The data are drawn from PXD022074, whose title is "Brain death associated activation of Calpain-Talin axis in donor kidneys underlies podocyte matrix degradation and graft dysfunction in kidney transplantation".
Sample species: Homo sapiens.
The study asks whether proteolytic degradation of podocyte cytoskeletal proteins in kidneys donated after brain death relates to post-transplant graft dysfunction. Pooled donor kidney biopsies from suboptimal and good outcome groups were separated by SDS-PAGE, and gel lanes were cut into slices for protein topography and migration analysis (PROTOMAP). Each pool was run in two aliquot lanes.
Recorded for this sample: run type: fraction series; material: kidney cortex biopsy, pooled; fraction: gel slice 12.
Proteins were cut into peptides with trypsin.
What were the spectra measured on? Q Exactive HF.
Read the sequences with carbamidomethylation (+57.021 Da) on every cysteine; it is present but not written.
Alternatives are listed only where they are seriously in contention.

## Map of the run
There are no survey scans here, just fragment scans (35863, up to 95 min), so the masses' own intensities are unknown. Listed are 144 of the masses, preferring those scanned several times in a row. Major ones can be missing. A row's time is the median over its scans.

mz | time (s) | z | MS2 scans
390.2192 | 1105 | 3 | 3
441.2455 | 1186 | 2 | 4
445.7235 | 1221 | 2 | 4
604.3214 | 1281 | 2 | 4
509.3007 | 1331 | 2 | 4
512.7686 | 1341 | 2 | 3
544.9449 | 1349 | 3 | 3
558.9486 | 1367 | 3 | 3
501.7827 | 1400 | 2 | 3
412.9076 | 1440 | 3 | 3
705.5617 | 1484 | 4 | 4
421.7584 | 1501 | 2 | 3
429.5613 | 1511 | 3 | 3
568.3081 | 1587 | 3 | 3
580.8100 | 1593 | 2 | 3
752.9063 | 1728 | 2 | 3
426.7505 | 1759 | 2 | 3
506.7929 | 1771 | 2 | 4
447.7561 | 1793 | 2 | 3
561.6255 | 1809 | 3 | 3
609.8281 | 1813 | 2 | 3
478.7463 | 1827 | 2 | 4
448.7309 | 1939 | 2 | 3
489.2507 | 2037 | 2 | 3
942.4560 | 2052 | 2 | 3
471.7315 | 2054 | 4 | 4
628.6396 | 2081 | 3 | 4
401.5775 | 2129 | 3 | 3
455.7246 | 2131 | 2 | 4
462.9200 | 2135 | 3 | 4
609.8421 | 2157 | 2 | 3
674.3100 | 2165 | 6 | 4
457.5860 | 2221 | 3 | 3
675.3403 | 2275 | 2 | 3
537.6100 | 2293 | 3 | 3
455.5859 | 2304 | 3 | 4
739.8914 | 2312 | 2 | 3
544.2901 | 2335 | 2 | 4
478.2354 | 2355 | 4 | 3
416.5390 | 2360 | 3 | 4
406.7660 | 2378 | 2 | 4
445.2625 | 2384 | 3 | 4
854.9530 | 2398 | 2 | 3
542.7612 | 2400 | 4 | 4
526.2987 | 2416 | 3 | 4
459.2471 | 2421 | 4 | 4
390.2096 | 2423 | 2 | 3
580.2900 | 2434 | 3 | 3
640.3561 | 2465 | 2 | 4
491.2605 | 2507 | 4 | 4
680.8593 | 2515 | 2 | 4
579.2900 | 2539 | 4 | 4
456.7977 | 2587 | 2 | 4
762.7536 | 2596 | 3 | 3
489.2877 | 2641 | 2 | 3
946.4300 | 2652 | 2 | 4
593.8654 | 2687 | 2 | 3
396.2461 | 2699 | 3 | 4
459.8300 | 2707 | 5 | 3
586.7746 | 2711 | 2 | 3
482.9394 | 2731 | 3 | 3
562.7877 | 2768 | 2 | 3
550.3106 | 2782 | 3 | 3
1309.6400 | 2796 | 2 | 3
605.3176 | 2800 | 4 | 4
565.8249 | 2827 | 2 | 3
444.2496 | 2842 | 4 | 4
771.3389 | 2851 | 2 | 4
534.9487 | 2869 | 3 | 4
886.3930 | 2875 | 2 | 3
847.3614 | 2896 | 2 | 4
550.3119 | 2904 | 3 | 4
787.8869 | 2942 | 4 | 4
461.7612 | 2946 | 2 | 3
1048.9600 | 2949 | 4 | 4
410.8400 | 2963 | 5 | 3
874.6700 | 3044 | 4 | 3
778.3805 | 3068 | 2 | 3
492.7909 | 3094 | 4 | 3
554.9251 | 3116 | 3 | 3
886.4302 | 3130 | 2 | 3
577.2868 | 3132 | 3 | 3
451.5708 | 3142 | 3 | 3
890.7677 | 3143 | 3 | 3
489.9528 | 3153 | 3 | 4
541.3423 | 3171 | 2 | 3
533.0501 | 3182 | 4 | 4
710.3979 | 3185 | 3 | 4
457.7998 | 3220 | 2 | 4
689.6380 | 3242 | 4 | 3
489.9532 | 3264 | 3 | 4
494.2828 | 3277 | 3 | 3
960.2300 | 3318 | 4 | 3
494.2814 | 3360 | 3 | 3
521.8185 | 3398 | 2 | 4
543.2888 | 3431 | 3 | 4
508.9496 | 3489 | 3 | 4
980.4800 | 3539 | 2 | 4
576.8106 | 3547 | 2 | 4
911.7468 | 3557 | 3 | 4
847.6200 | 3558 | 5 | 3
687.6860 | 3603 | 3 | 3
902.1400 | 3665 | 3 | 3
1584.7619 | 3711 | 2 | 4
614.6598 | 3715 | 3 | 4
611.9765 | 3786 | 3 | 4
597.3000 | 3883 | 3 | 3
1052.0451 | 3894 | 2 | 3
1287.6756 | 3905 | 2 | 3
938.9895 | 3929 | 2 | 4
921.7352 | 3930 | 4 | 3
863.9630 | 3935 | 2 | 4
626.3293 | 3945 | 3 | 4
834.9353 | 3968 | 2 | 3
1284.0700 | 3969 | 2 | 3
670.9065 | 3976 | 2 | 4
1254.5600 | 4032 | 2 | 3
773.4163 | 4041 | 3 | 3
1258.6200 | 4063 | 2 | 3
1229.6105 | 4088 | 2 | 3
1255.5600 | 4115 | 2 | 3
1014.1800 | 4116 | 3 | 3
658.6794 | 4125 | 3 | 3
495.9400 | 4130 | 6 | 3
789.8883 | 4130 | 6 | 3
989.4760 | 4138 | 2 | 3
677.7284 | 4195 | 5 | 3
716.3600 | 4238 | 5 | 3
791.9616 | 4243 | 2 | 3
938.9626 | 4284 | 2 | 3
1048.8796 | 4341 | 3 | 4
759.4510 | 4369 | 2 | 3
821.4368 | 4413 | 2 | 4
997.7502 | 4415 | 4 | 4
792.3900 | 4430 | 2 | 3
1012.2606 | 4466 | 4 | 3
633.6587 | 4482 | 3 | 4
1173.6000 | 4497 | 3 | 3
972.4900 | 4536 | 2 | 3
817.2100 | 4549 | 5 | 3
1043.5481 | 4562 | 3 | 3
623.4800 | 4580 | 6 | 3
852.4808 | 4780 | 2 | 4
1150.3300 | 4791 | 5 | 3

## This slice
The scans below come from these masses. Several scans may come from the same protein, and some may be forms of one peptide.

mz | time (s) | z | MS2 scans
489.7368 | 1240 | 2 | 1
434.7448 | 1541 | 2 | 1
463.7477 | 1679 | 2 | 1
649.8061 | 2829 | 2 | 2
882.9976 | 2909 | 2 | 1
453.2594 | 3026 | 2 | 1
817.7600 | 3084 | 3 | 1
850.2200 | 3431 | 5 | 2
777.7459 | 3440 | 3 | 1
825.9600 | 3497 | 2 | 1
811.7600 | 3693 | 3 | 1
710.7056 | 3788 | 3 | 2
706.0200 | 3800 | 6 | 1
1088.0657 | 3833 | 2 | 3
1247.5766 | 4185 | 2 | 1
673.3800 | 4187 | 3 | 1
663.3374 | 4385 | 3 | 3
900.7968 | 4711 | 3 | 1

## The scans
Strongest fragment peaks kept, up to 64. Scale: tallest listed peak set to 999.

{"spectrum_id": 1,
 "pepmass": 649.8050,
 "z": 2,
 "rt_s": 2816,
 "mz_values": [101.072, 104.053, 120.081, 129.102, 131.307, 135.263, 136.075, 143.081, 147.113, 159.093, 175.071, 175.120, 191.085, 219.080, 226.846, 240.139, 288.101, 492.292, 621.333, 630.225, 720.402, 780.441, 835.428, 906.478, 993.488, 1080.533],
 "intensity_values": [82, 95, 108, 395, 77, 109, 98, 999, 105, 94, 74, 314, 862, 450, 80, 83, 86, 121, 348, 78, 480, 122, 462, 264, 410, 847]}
Proposed peptides:
#1 SMSSADVEVARF: high, 99%
Source protein: Isoform 5 of BAR/IMD domain-containing adapter protein 2 (BAIAP2, Q9UQB8-5)
Fragment matches: 104.053 imm(M); 120.081 imm(F); 175.071 int SS; 191.085 a2; 219.080 b2; 288.101 b3-H2O; 492.292 y4; 621.333 y5; 720.402 y6; 835.428 y7; 906.478 y8; 993.488 y9; 1080.533 y10

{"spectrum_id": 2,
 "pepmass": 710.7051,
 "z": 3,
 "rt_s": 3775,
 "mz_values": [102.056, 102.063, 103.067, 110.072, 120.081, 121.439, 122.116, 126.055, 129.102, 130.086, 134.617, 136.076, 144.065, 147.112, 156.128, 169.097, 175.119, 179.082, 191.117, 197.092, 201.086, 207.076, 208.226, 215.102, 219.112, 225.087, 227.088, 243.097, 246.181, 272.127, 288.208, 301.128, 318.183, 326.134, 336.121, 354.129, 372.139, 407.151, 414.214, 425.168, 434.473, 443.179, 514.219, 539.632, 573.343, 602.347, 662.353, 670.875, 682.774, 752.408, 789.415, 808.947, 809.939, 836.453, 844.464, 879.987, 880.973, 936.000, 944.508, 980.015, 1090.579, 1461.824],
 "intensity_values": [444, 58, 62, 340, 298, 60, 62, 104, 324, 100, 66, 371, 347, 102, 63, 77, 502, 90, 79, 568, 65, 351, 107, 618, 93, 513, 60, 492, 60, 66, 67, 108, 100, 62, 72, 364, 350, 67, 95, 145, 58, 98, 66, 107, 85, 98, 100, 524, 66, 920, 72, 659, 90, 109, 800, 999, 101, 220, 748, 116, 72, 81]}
Proposed peptides:
#1 (+42.01)-EAEAAIYHLQLFEELRR: medium, 70%
Source protein: Pyruvate kinase PKM (PKM, P14618), if the peptide is right
Fragment matches: 102.056 imm(E); 110.072 imm(H); 120.081 imm(F); 136.076 imm(Y); 144.065 a1; 175.119 y1; 201.086 int AE; 215.102 a2; 225.087 b2-H2O; 243.097 b2; 272.127 int AEA; 301.128 int YH; 354.129 b3-H2O; 372.139 b3; 414.214 int IYH; 425.168 b4-H2O; 443.179 b4; 514.219 b5; 573.343 y4; 602.347 y9²⁺; 662.353 y10-NH3²⁺; 670.875 y10²⁺; 752.408 y11²⁺; 808.947 y12²⁺; 844.464 y13²⁺; 879.987 y14²⁺; 936.000 y15-NH3²⁺; 944.508 y15²⁺; 980.015 y16²⁺

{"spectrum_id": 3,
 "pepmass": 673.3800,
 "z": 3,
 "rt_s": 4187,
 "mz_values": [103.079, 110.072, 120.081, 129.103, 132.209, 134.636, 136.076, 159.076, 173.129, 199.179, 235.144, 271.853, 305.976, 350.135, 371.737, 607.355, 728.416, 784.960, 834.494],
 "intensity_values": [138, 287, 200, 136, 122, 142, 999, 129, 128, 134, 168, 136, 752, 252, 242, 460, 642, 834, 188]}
Proposed peptides:
#1 GEYVLLEAALTDLRVQAR with an M+1 precursor: fairly high, 90%
Source protein: Sushi domain-containing protein 2 (SUSD2, Q9UGT4)
Fragment matches: 136.076 imm(Y); 159.076 a2; 350.135 b3; 371.737 y6²⁺; 607.355 y11²⁺; 728.416 y13²⁺; 784.960 y14²⁺; 834.494 y15²⁺

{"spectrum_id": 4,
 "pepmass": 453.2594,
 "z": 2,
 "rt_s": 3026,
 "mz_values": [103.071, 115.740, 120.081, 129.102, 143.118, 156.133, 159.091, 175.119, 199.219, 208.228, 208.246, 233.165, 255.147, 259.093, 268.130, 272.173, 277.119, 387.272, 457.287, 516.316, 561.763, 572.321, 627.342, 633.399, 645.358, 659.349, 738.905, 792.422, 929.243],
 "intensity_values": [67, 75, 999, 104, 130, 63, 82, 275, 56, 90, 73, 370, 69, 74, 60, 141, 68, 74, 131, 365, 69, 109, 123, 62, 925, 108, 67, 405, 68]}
Proposed peptides:
#1 LFEELVR: fairly high, 95%
Source protein: a variant or close relative of Pyruvate kinase PKM (PKM, P14618)
Fragment matches: 120.081 imm(F); 175.119 y1; 233.165 a2; 259.093 int EE; 277.119 int FE; 387.272 y3; 516.316 y4; 627.342 y5-H2O; 645.358 y5; 792.422 y6

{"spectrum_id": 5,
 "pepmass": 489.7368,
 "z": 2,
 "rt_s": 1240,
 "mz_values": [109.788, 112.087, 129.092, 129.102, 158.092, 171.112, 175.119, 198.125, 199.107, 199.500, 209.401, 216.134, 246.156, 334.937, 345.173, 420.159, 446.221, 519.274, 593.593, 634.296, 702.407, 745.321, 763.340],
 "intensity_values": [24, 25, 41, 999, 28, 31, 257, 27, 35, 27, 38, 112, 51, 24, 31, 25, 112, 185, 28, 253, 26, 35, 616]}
Proposed peptides:
#1 SKEDCIAR: high, 99%
Source protein: DnaJ homolog subfamily C member 1 (DNAJC1, Q96KC8)
Fragment matches: 112.087 imm(R-NH3); 158.092 y1-NH3; 175.119 y1; 198.125 b2-H2O; 199.107 b2-NH3; 216.134 b2; 246.156 y2; 345.173 b3; 446.221 y7²⁺; 519.274 y4; 634.296 y5; 763.340 y6

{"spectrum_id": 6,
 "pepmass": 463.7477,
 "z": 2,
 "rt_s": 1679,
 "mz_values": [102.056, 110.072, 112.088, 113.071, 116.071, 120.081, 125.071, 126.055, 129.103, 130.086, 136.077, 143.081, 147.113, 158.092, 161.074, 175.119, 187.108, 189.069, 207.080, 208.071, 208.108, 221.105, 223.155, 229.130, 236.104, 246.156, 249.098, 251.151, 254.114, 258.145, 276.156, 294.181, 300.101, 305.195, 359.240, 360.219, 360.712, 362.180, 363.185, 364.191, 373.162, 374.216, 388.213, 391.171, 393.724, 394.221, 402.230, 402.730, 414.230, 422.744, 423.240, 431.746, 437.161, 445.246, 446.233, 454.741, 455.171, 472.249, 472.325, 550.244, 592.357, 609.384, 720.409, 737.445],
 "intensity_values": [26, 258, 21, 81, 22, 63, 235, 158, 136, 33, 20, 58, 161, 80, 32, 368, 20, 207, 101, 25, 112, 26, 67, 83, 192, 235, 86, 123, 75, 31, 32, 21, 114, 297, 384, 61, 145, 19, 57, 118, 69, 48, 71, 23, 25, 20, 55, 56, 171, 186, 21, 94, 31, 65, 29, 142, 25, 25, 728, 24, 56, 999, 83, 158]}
Proposed peptides:
#1 (+42.01)-M(+15.99)QHLIAR: fairly high, 90%
Source protein: Pyruvate kinase PKM (PKM, P14618)
Fragment matches: 110.072 imm(H); 112.088 imm(R-NH3); 158.092 y1-NH3; 175.119 y1; 223.155 int HL-CO; 229.130 y2-NH3; 246.156 y2; 251.151 int HL; 254.114 b2-CH4SO; 300.101 b2-H2O; 305.195 y5²⁺; 359.240 y3; 360.712 y6-NH3²⁺; 391.171 b3-CH4SO; 431.746 parent-CH4SO²⁺; 437.161 b3-H2O; 454.741 parent-H2O²⁺; 455.171 b3; 472.325 y4; 550.244 b4-H2O; 592.357 y5-NH3; 609.384 y5; 720.409 y6-NH3; 737.445 y6

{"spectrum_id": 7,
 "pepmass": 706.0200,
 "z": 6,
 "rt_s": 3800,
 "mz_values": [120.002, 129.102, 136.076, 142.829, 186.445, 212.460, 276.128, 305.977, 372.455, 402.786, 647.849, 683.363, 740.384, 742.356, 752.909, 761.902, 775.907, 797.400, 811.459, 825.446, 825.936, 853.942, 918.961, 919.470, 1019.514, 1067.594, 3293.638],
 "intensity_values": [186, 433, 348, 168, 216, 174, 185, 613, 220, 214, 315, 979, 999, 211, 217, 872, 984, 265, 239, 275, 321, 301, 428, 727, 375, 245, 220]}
Proposed peptides: no peptide assigned

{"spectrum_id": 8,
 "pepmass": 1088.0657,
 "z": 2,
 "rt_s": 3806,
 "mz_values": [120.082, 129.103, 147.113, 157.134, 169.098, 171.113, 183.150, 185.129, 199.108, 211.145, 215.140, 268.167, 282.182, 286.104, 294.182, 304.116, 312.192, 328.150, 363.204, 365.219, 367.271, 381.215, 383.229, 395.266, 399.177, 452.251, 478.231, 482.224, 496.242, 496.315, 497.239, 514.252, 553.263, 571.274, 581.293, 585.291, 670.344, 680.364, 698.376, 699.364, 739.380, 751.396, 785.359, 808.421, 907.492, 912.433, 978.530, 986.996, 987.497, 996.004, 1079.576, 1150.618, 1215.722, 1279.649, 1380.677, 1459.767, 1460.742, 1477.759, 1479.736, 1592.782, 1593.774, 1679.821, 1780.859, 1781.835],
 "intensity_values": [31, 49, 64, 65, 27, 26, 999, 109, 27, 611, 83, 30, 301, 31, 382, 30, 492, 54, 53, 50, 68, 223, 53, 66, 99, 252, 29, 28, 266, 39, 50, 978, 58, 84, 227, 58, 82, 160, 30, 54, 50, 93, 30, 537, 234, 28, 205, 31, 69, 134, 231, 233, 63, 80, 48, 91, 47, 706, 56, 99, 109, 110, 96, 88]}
Proposed peptides:
#1 LAPITSDPTEATAVGAVEASFK: high, 99%
Source protein: Pyruvate kinase PKM (PKM, P14618)
Fragment matches: 120.082 imm(F); 129.103 y1-H2O; 147.113 y1; 157.134 a2; 169.098 int AP; 171.113 int AV; 183.150 int PI-CO; 185.129 b2; 199.108 int PT; 211.145 int PI; 215.140 int IT; 282.182 b3; 286.104 int TSD-H2O; 294.182 y2; 304.116 int TSD; 312.192 int PIT; 328.150 int PTE; 363.204 y3-H2O; 367.271 a4; 381.215 y3; 383.229 int APIT; 395.266 b4; 452.251 y4; 496.315 b5; 514.252 int PITSD; 571.274 int PTEATA; 581.293 y5; 680.364 y6; 698.376 b7; 739.380 y15²⁺; 751.396 y7; 808.421 y8; 907.492 y9; 978.530 y10; 986.996 y20-H2O²⁺; 987.497 y20-NH3²⁺; 996.004 y20²⁺; 1079.576 y11; 1150.618 y12; 1279.649 y13; 1460.742 y15-NH3; 1477.759 y15; 1592.782 y16; 1593.774 y16+i; 1679.821 y17; 1780.859 y18

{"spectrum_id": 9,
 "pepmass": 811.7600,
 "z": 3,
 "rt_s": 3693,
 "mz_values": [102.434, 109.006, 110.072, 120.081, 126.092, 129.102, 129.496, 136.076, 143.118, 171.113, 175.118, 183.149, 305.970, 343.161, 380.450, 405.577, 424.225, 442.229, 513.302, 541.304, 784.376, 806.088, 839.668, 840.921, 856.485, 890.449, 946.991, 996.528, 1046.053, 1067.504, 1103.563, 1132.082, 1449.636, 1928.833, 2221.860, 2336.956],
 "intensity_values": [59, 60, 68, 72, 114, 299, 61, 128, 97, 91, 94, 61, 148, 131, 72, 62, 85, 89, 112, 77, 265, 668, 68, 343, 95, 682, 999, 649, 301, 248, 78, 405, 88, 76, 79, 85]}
Proposed peptides:
#1 (+42.01)-KGDVVIVLTGWRPGSGFTNTMR: very low, 30%
#2 K(+42.01)GDVVIVLTGWRPGSGFTNTMR: very low, 10%
Too few site-determining ions to place the modification firmly.
Source protein: Pyruvate kinase PKM (PKM, P14618), if the peptide is right
Fragment matches, assuming the first: 120.081 imm(F); 143.118 a1; 171.113 b1; 175.118 y1; 343.161 b3; 442.229 b4; 513.302 a5; 541.304 b5; 784.376 y14²⁺; 806.088 parent-NH3³⁺; 840.921 y15²⁺; 890.449 y16²⁺; 946.991 y17²⁺; 996.528 y18²⁺; 1046.053 y19²⁺; 1067.504 y10; 1103.563 y20²⁺; 1132.082 y21²⁺

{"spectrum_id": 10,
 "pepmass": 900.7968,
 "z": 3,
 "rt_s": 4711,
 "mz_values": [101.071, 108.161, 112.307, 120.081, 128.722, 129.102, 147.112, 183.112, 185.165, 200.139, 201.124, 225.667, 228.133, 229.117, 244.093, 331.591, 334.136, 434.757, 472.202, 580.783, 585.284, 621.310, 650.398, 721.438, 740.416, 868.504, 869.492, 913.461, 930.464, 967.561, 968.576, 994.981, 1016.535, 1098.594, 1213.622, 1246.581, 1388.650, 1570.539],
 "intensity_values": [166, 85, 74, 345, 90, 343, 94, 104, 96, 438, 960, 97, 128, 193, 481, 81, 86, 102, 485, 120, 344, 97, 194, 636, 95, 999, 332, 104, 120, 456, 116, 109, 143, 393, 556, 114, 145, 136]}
Proposed peptides:
#1 DIQDLKFGVEQDVDMVFASFIRK: high, 99%
Source protein: Pyruvate kinase PKM (PKM, P14618)
Fragment matches: 101.071 imm(Q); 120.081 imm(F); 129.102 y1-H2O; 147.112 y1; 200.139 y3-NH3²⁺; 201.124 a2; 229.117 b2; 244.093 int QD; 434.757 y7²⁺; 472.202 b4; 585.284 b5; 650.398 y5; 721.438 y6; 868.504 y7; 967.561 y8; 1016.535 b9; 1098.594 y9; 1213.622 y10; 1388.650 b12

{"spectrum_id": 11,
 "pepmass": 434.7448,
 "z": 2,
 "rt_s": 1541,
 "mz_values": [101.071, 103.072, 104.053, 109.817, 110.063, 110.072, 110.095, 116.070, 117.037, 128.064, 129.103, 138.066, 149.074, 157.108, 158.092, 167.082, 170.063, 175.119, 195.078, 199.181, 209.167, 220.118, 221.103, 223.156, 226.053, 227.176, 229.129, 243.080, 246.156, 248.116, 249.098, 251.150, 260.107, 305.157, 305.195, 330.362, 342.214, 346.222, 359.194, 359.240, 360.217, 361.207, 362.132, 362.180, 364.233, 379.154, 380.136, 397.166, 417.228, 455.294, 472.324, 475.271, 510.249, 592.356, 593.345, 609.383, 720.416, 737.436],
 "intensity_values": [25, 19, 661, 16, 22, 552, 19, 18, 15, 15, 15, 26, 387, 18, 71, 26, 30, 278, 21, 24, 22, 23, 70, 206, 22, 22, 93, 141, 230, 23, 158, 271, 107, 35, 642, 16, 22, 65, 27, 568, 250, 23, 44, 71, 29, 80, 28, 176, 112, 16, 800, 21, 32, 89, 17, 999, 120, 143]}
Relative to scan 6, the neutral mass is about 58.01 Da lighter. Recurring here: scan 6's y1, y2, y3, y4, y5, y5²⁺ and y6. Moved by the same mass: scan 6's b3 to 397.166.
Proposed peptides:
#1 MQHLIAR: high, 99%
Source protein: Pyruvate kinase PKM (PKM, P14618)
Fragment matches: 101.071 imm(Q); 104.053 imm(M); 110.072 imm(H); 157.108 y1-H2O; 158.092 y1-NH3; 175.119 y1; 199.181 int LI-CO; 223.156 int HL-CO; 227.176 int LI; 229.129 y2-NH3; 243.080 b2-NH3; 246.156 y2; 251.150 int HL; 260.107 b2; 305.195 y5²⁺; 342.214 y3-NH3; 359.240 y3; 364.233 int HLI; 379.154 b3-H2O; 380.136 b3-NH3; 397.166 b3; 455.294 y4-NH3; 472.324 y4; 510.249 b4; 592.356 y5-NH3; 609.383 y5; 720.416 y6-NH3; 737.436 y6

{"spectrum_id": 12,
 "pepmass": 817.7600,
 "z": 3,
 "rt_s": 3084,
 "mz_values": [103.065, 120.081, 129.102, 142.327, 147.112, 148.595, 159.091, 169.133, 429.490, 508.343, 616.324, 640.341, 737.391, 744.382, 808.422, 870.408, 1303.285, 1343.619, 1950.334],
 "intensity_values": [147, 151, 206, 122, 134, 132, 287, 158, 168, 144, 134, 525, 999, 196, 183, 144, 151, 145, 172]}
Proposed peptides:
#1 RMQSLQPVVSCGWLAPPPNGQK with an M+1 precursor: fairly high, 90%
Source protein: Sushi domain-containing protein 2 (SUSD2, Q9UGT4)
Fragment matches: 129.102 y1-H2O; 147.112 y1; 159.091 imm(W); 616.324 b5; 640.341 y6; 737.391 y7; 744.382 b6; 808.422 y8

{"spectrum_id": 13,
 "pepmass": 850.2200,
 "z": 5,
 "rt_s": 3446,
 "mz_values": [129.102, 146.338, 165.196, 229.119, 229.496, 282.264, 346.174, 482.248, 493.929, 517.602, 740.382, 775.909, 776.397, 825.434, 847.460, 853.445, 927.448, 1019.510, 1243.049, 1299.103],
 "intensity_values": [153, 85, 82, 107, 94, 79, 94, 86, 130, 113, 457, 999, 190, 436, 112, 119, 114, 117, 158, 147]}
Proposed peptides:
#1 KPRPTRAEGSDVANAVLDGADCIM(+15.99)LSGETAKGDYPLEAVR with an M+1 precursor: very low, 30%
#2 KPRPTRAEGSDVAN(+0.98)AVLDGADCIM(+15.99)LSGETAKGDYPLEAVR: very low, 5%
Source protein: Pyruvate kinase PKM (PKM, P14618), if the peptide is right
Fragment matches, assuming the first: 229.119 y4-NH3²⁺; 493.929 b14³⁺; 517.602 b15³⁺; 740.382 b14²⁺; 775.909 b15²⁺; 825.434 b16²⁺; 847.460 y7; 853.445 y16²⁺; 1019.510 y9; 1299.103 y24²⁺

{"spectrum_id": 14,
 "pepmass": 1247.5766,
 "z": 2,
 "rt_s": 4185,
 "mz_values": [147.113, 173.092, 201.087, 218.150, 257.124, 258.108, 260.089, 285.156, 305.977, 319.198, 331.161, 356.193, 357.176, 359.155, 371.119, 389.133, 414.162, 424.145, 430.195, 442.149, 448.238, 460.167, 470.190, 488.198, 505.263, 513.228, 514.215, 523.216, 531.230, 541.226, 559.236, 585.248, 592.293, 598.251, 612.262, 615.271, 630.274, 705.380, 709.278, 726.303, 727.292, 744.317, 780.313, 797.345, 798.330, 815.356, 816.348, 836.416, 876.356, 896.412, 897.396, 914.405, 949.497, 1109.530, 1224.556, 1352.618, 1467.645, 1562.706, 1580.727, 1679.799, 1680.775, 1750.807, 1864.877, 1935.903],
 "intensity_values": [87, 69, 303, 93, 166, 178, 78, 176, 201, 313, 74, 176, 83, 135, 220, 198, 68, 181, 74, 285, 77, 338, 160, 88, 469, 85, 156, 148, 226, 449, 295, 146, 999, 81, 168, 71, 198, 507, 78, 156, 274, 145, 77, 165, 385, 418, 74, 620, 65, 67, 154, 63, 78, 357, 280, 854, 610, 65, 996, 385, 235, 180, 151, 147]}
Proposed peptides:
#1 AEGSDVANAVLDGADCIMLSGETAK: high, 99%
Source protein: Pyruvate kinase PKM (PKM, P14618)
Fragment matches: 147.113 y1; 173.092 a2; 201.087 b2; 218.150 y2; 257.124 int ANA; 258.108 b3; 260.089 int GSD; 285.156 int VAN; 319.198 y3; 356.193 int VANA; 357.176 int LDGA; 359.155 int GSDV; 389.133 int EGSD; 448.238 y4; 460.167 b5; 505.263 y5; 541.226 b6-H2O; 559.236 b6; 592.293 y6; 612.262 b7-H2O; 630.274 b7; 705.380 y7; 726.303 b8-H2O; 727.292 b8-NH3; 744.317 b8; 797.345 b9-H2O; 798.330 b9-NH3; 815.356 b9; 836.416 y8; 896.412 b10-H2O; 897.396 b10-NH3; 949.497 y9; 1109.530 y10; 1224.556 y11; 1352.618 y13; 1467.645 y14; 1562.706 y15-H2O; 1580.727 y15; 1679.799 y16; 1864.877 y18; 1935.903 y19

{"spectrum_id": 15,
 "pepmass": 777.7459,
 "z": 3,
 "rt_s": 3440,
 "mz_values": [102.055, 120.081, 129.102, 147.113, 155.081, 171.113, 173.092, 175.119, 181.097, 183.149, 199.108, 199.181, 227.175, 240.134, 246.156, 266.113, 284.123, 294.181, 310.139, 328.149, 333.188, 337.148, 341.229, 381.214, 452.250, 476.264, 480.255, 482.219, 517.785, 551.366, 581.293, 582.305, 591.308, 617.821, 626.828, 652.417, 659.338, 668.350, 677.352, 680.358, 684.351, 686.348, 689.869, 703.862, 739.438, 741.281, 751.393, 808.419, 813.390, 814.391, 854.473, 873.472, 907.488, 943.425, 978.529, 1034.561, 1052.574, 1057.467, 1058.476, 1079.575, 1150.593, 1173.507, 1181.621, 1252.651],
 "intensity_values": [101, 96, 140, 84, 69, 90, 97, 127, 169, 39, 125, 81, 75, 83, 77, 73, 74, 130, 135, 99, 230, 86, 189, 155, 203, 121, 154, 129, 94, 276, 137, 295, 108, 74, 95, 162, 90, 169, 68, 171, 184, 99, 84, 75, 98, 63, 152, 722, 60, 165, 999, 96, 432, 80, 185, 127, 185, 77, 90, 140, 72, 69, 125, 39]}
Against scan 8, the neutral mass is about 156.10 Da heavier. Shared peaks include that scan's y5, y6, y7, y8, y9, y10, y11 and y12. Shifted by that mass: that scan's b2 to 341.229 (b3 here), b4 to 551.366 (b5 here), b5 to 652.417 (b6 here), b7 to 854.473 (b8 here).
Proposed peptides:
#1 RLAPITSDPTEATAVGAVEASFK: high, 99%
Source protein: Pyruvate kinase PKM (PKM, P14618)
Fragment matches: 102.055 imm(E); 120.081 imm(F); 129.102 y1-H2O; 147.113 y1; 155.081 int AT-H2O; 171.113 int AV; 173.092 int AT; 181.097 int PT-H2O; 199.108 int PT; 294.181 y2; 310.139 int PTE-H2O; 328.149 int PTE; 341.229 b3; 381.214 y3; 452.250 y4; 476.264 b9²⁺; 517.785 b10-H2O²⁺; 551.366 b5; 581.293 y5; 582.305 b11-H2O²⁺; 591.308 b11²⁺; 617.821 b12-H2O²⁺; 626.828 b12²⁺; 652.417 b6; 668.350 b13-H2O²⁺; 677.352 b13²⁺; 680.358 y6; 703.862 b14-H2O²⁺; 739.438 b7; 751.393 y7; 808.419 y8; 854.473 b8; 907.488 y9; 978.529 y10; 1034.561 b10-H2O; 1052.574 b10; 1079.575 y11; 1150.593 y12; 1181.621 b11; 1252.651 b12

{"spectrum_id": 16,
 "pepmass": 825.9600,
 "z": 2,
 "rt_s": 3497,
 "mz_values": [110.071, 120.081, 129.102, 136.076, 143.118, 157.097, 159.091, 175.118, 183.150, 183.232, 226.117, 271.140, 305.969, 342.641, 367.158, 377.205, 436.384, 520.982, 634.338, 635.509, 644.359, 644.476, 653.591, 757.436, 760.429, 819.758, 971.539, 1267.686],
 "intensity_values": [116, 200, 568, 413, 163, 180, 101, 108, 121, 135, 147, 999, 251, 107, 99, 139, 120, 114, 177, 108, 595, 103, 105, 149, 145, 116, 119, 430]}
Proposed peptides:
#1 GVNLPGAAVDLPAVSE(+14.02)K: very low, 35%
Source protein: Pyruvate kinase PKM (PKM, P14618), if the peptide is right
Fragment matches: 129.102 a2; 157.097 b2; 226.117 int PGA; 271.140 b3; 377.205 y3; 644.359 y6; 757.436 y7; 971.539 y9; 1267.686 y13

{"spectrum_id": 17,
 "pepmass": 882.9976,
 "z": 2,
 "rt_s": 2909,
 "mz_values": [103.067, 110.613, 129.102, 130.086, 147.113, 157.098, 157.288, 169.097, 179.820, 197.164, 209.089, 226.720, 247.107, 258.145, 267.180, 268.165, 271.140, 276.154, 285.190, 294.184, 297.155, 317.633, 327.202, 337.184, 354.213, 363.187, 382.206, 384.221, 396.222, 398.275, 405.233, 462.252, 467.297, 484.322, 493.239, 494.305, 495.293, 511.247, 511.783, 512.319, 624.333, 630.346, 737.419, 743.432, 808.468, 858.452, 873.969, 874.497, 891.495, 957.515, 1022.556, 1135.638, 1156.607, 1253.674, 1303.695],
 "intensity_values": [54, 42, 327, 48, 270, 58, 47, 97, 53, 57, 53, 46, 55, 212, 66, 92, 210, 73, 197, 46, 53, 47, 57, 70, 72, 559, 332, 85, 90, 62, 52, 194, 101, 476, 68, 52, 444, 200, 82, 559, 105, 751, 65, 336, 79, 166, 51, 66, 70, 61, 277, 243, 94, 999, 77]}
Proposed peptides:
#1 KGVNLPGAAVDLPAVSEK: high, 99%
Source protein: Pyruvate kinase PKM (PKM, P14618)
Fragment matches: 129.102 y1-H2O; 130.086 y1-NH3; 147.113 y1; 157.098 int GV; 169.097 b2-NH3; 258.145 y2-H2O; 267.180 b3-H2O; 268.165 b3-NH3; 271.140 int GVN; 276.154 y2; 285.190 b3; 297.155 int PGAA; 327.202 int VNL; 363.187 y3; 382.206 b4-NH3; 384.221 int GVNL; 396.222 b9-NH3²⁺; 462.252 y4; 484.322 a5; 494.305 b5-H2O; 495.293 b5-NH3; 511.247 int PGAAVD; 511.783 b11²⁺; 512.319 b5; 630.346 y6; 737.419 b8; 743.432 y7; 808.468 b9; 858.452 y8; 873.969 parent-H2O²⁺; 874.497 parent-NH3²⁺; 957.515 y9; 1022.556 b11; 1135.638 b12; 1156.607 y12; 1253.674 y13

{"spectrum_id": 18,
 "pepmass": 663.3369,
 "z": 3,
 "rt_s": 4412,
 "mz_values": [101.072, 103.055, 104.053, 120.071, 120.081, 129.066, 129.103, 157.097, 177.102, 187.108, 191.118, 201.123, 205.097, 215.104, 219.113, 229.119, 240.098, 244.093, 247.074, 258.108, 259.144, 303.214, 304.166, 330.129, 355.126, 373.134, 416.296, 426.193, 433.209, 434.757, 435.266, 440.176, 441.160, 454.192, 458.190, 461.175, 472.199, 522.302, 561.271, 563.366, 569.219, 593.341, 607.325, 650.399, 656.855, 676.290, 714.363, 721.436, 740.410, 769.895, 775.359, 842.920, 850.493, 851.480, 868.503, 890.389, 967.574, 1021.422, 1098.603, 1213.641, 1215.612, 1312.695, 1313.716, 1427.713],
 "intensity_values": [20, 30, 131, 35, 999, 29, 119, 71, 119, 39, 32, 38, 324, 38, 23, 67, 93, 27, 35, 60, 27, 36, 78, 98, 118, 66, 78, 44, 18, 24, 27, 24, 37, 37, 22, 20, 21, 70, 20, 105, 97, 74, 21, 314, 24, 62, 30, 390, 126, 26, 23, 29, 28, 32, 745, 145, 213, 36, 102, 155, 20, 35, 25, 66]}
Relative to scan 10, this peptide measures about 712.38 Da lighter. Shared peaks include that scan's y5, y6, y7, y7²⁺, y8, y9 and y10.
Proposed peptides:
#1 FGVEQDVDMVFASFIRK: high, 99%
Source protein: Pyruvate kinase PKM (PKM, P14618)
Fragment matches: 101.072 imm(Q); 104.053 imm(M); 120.081 imm(F); 129.103 y1-H2O; 157.097 int GV; 177.102 a2; 187.108 int DV-CO; 191.118 int FA-CO; 201.123 int VE-CO; 205.097 b2; 215.104 int DV; 219.113 int FA; 229.119 int VE; 240.098 int EQ-H2O; 244.093 int QD; 247.074 int DM; 258.108 int EQ; 303.214 y2; 304.166 b3; 330.129 int DVD; 355.126 int EQD-H2O; 373.134 int EQD; 416.296 y3; 433.209 b4; 434.757 y7²⁺; 458.190 int QDVD; 561.271 b5; 563.366 y4; 607.325 y10²⁺; 650.399 y5; 656.855 y11²⁺; 676.290 b6; 714.363 y12²⁺; 721.436 y6; 769.895 y13-NH3²⁺; 775.359 b7; 842.920 y14²⁺; 850.493 y7-H2O; 851.480 y7-NH3; 868.503 y7; 890.389 b8; 967.574 y8; 1021.422 b9; 1098.603 y9; 1213.641 y10; 1312.695 y11; 1427.713 y12

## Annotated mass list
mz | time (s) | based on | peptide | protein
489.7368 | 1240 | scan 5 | SKEDCIAR | DNAJC1
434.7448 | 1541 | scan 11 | MQHLIAR | PKM
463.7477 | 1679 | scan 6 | (+42.01)-M(+15.99)QHLIAR | PKM
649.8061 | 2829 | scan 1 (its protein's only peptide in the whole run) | SMSSADVEVARF | BAIAP2 (rests on one peptide)
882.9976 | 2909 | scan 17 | KGVNLPGAAVDLPAVSEK | PKM
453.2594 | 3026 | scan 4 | LFEELVR | a variant or close relative of PKM
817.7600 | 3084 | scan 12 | RMQSLQPVVSCGWLAPPPNGQK with an M+1 precursor | SUSD2
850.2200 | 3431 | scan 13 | KPRPTRAEGSDVANAVLDGADCIM(+15.99)LSGETAKGDYPLEAVR with an M+1 precursor (only a guess) | PKM, if the peptide is right
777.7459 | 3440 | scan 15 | RLAPITSDPTEATAVGAVEASFK | PKM
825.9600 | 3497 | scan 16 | GVNLPGAAVDLPAVSE(+14.02)K (only a guess) | PKM, if the peptide is right
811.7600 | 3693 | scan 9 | (+42.01)-KGDVVIVLTGWRPGSGFTNTMR (only a guess) | PKM, if the peptide is right
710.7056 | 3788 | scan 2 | (+42.01)-EAEAAIYHLQLFEELRR (uncertain) | PKM, if the peptide is right
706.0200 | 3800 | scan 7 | unlabelled | -
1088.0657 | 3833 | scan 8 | LAPITSDPTEATAVGAVEASFK | PKM
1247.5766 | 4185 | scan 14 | AEGSDVANAVLDGADCIMLSGETAK | PKM
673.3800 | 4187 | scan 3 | GEYVLLEAALTDLRVQAR with an M+1 precursor | SUSD2
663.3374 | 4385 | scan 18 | FGVEQDVDMVFASFIRK | PKM
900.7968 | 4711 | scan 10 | DIQDLKFGVEQDVDMVFASFIRK | PKM

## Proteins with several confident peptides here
- Scans 3 and 12: 2 peptides of Sushi domain-containing protein 2 (SUSD2, Q9UGT4). These scans cover residues 469-486 and 715-736 of its 822 residues.
- Scans 4, 6, 8, 10, 11, 14, 15, 17 and 18: 8 peptides of Pyruvate kinase PKM (PKM, P14618) or of its close relatives. Scans 2, 9, 13 and 16 may belong here too.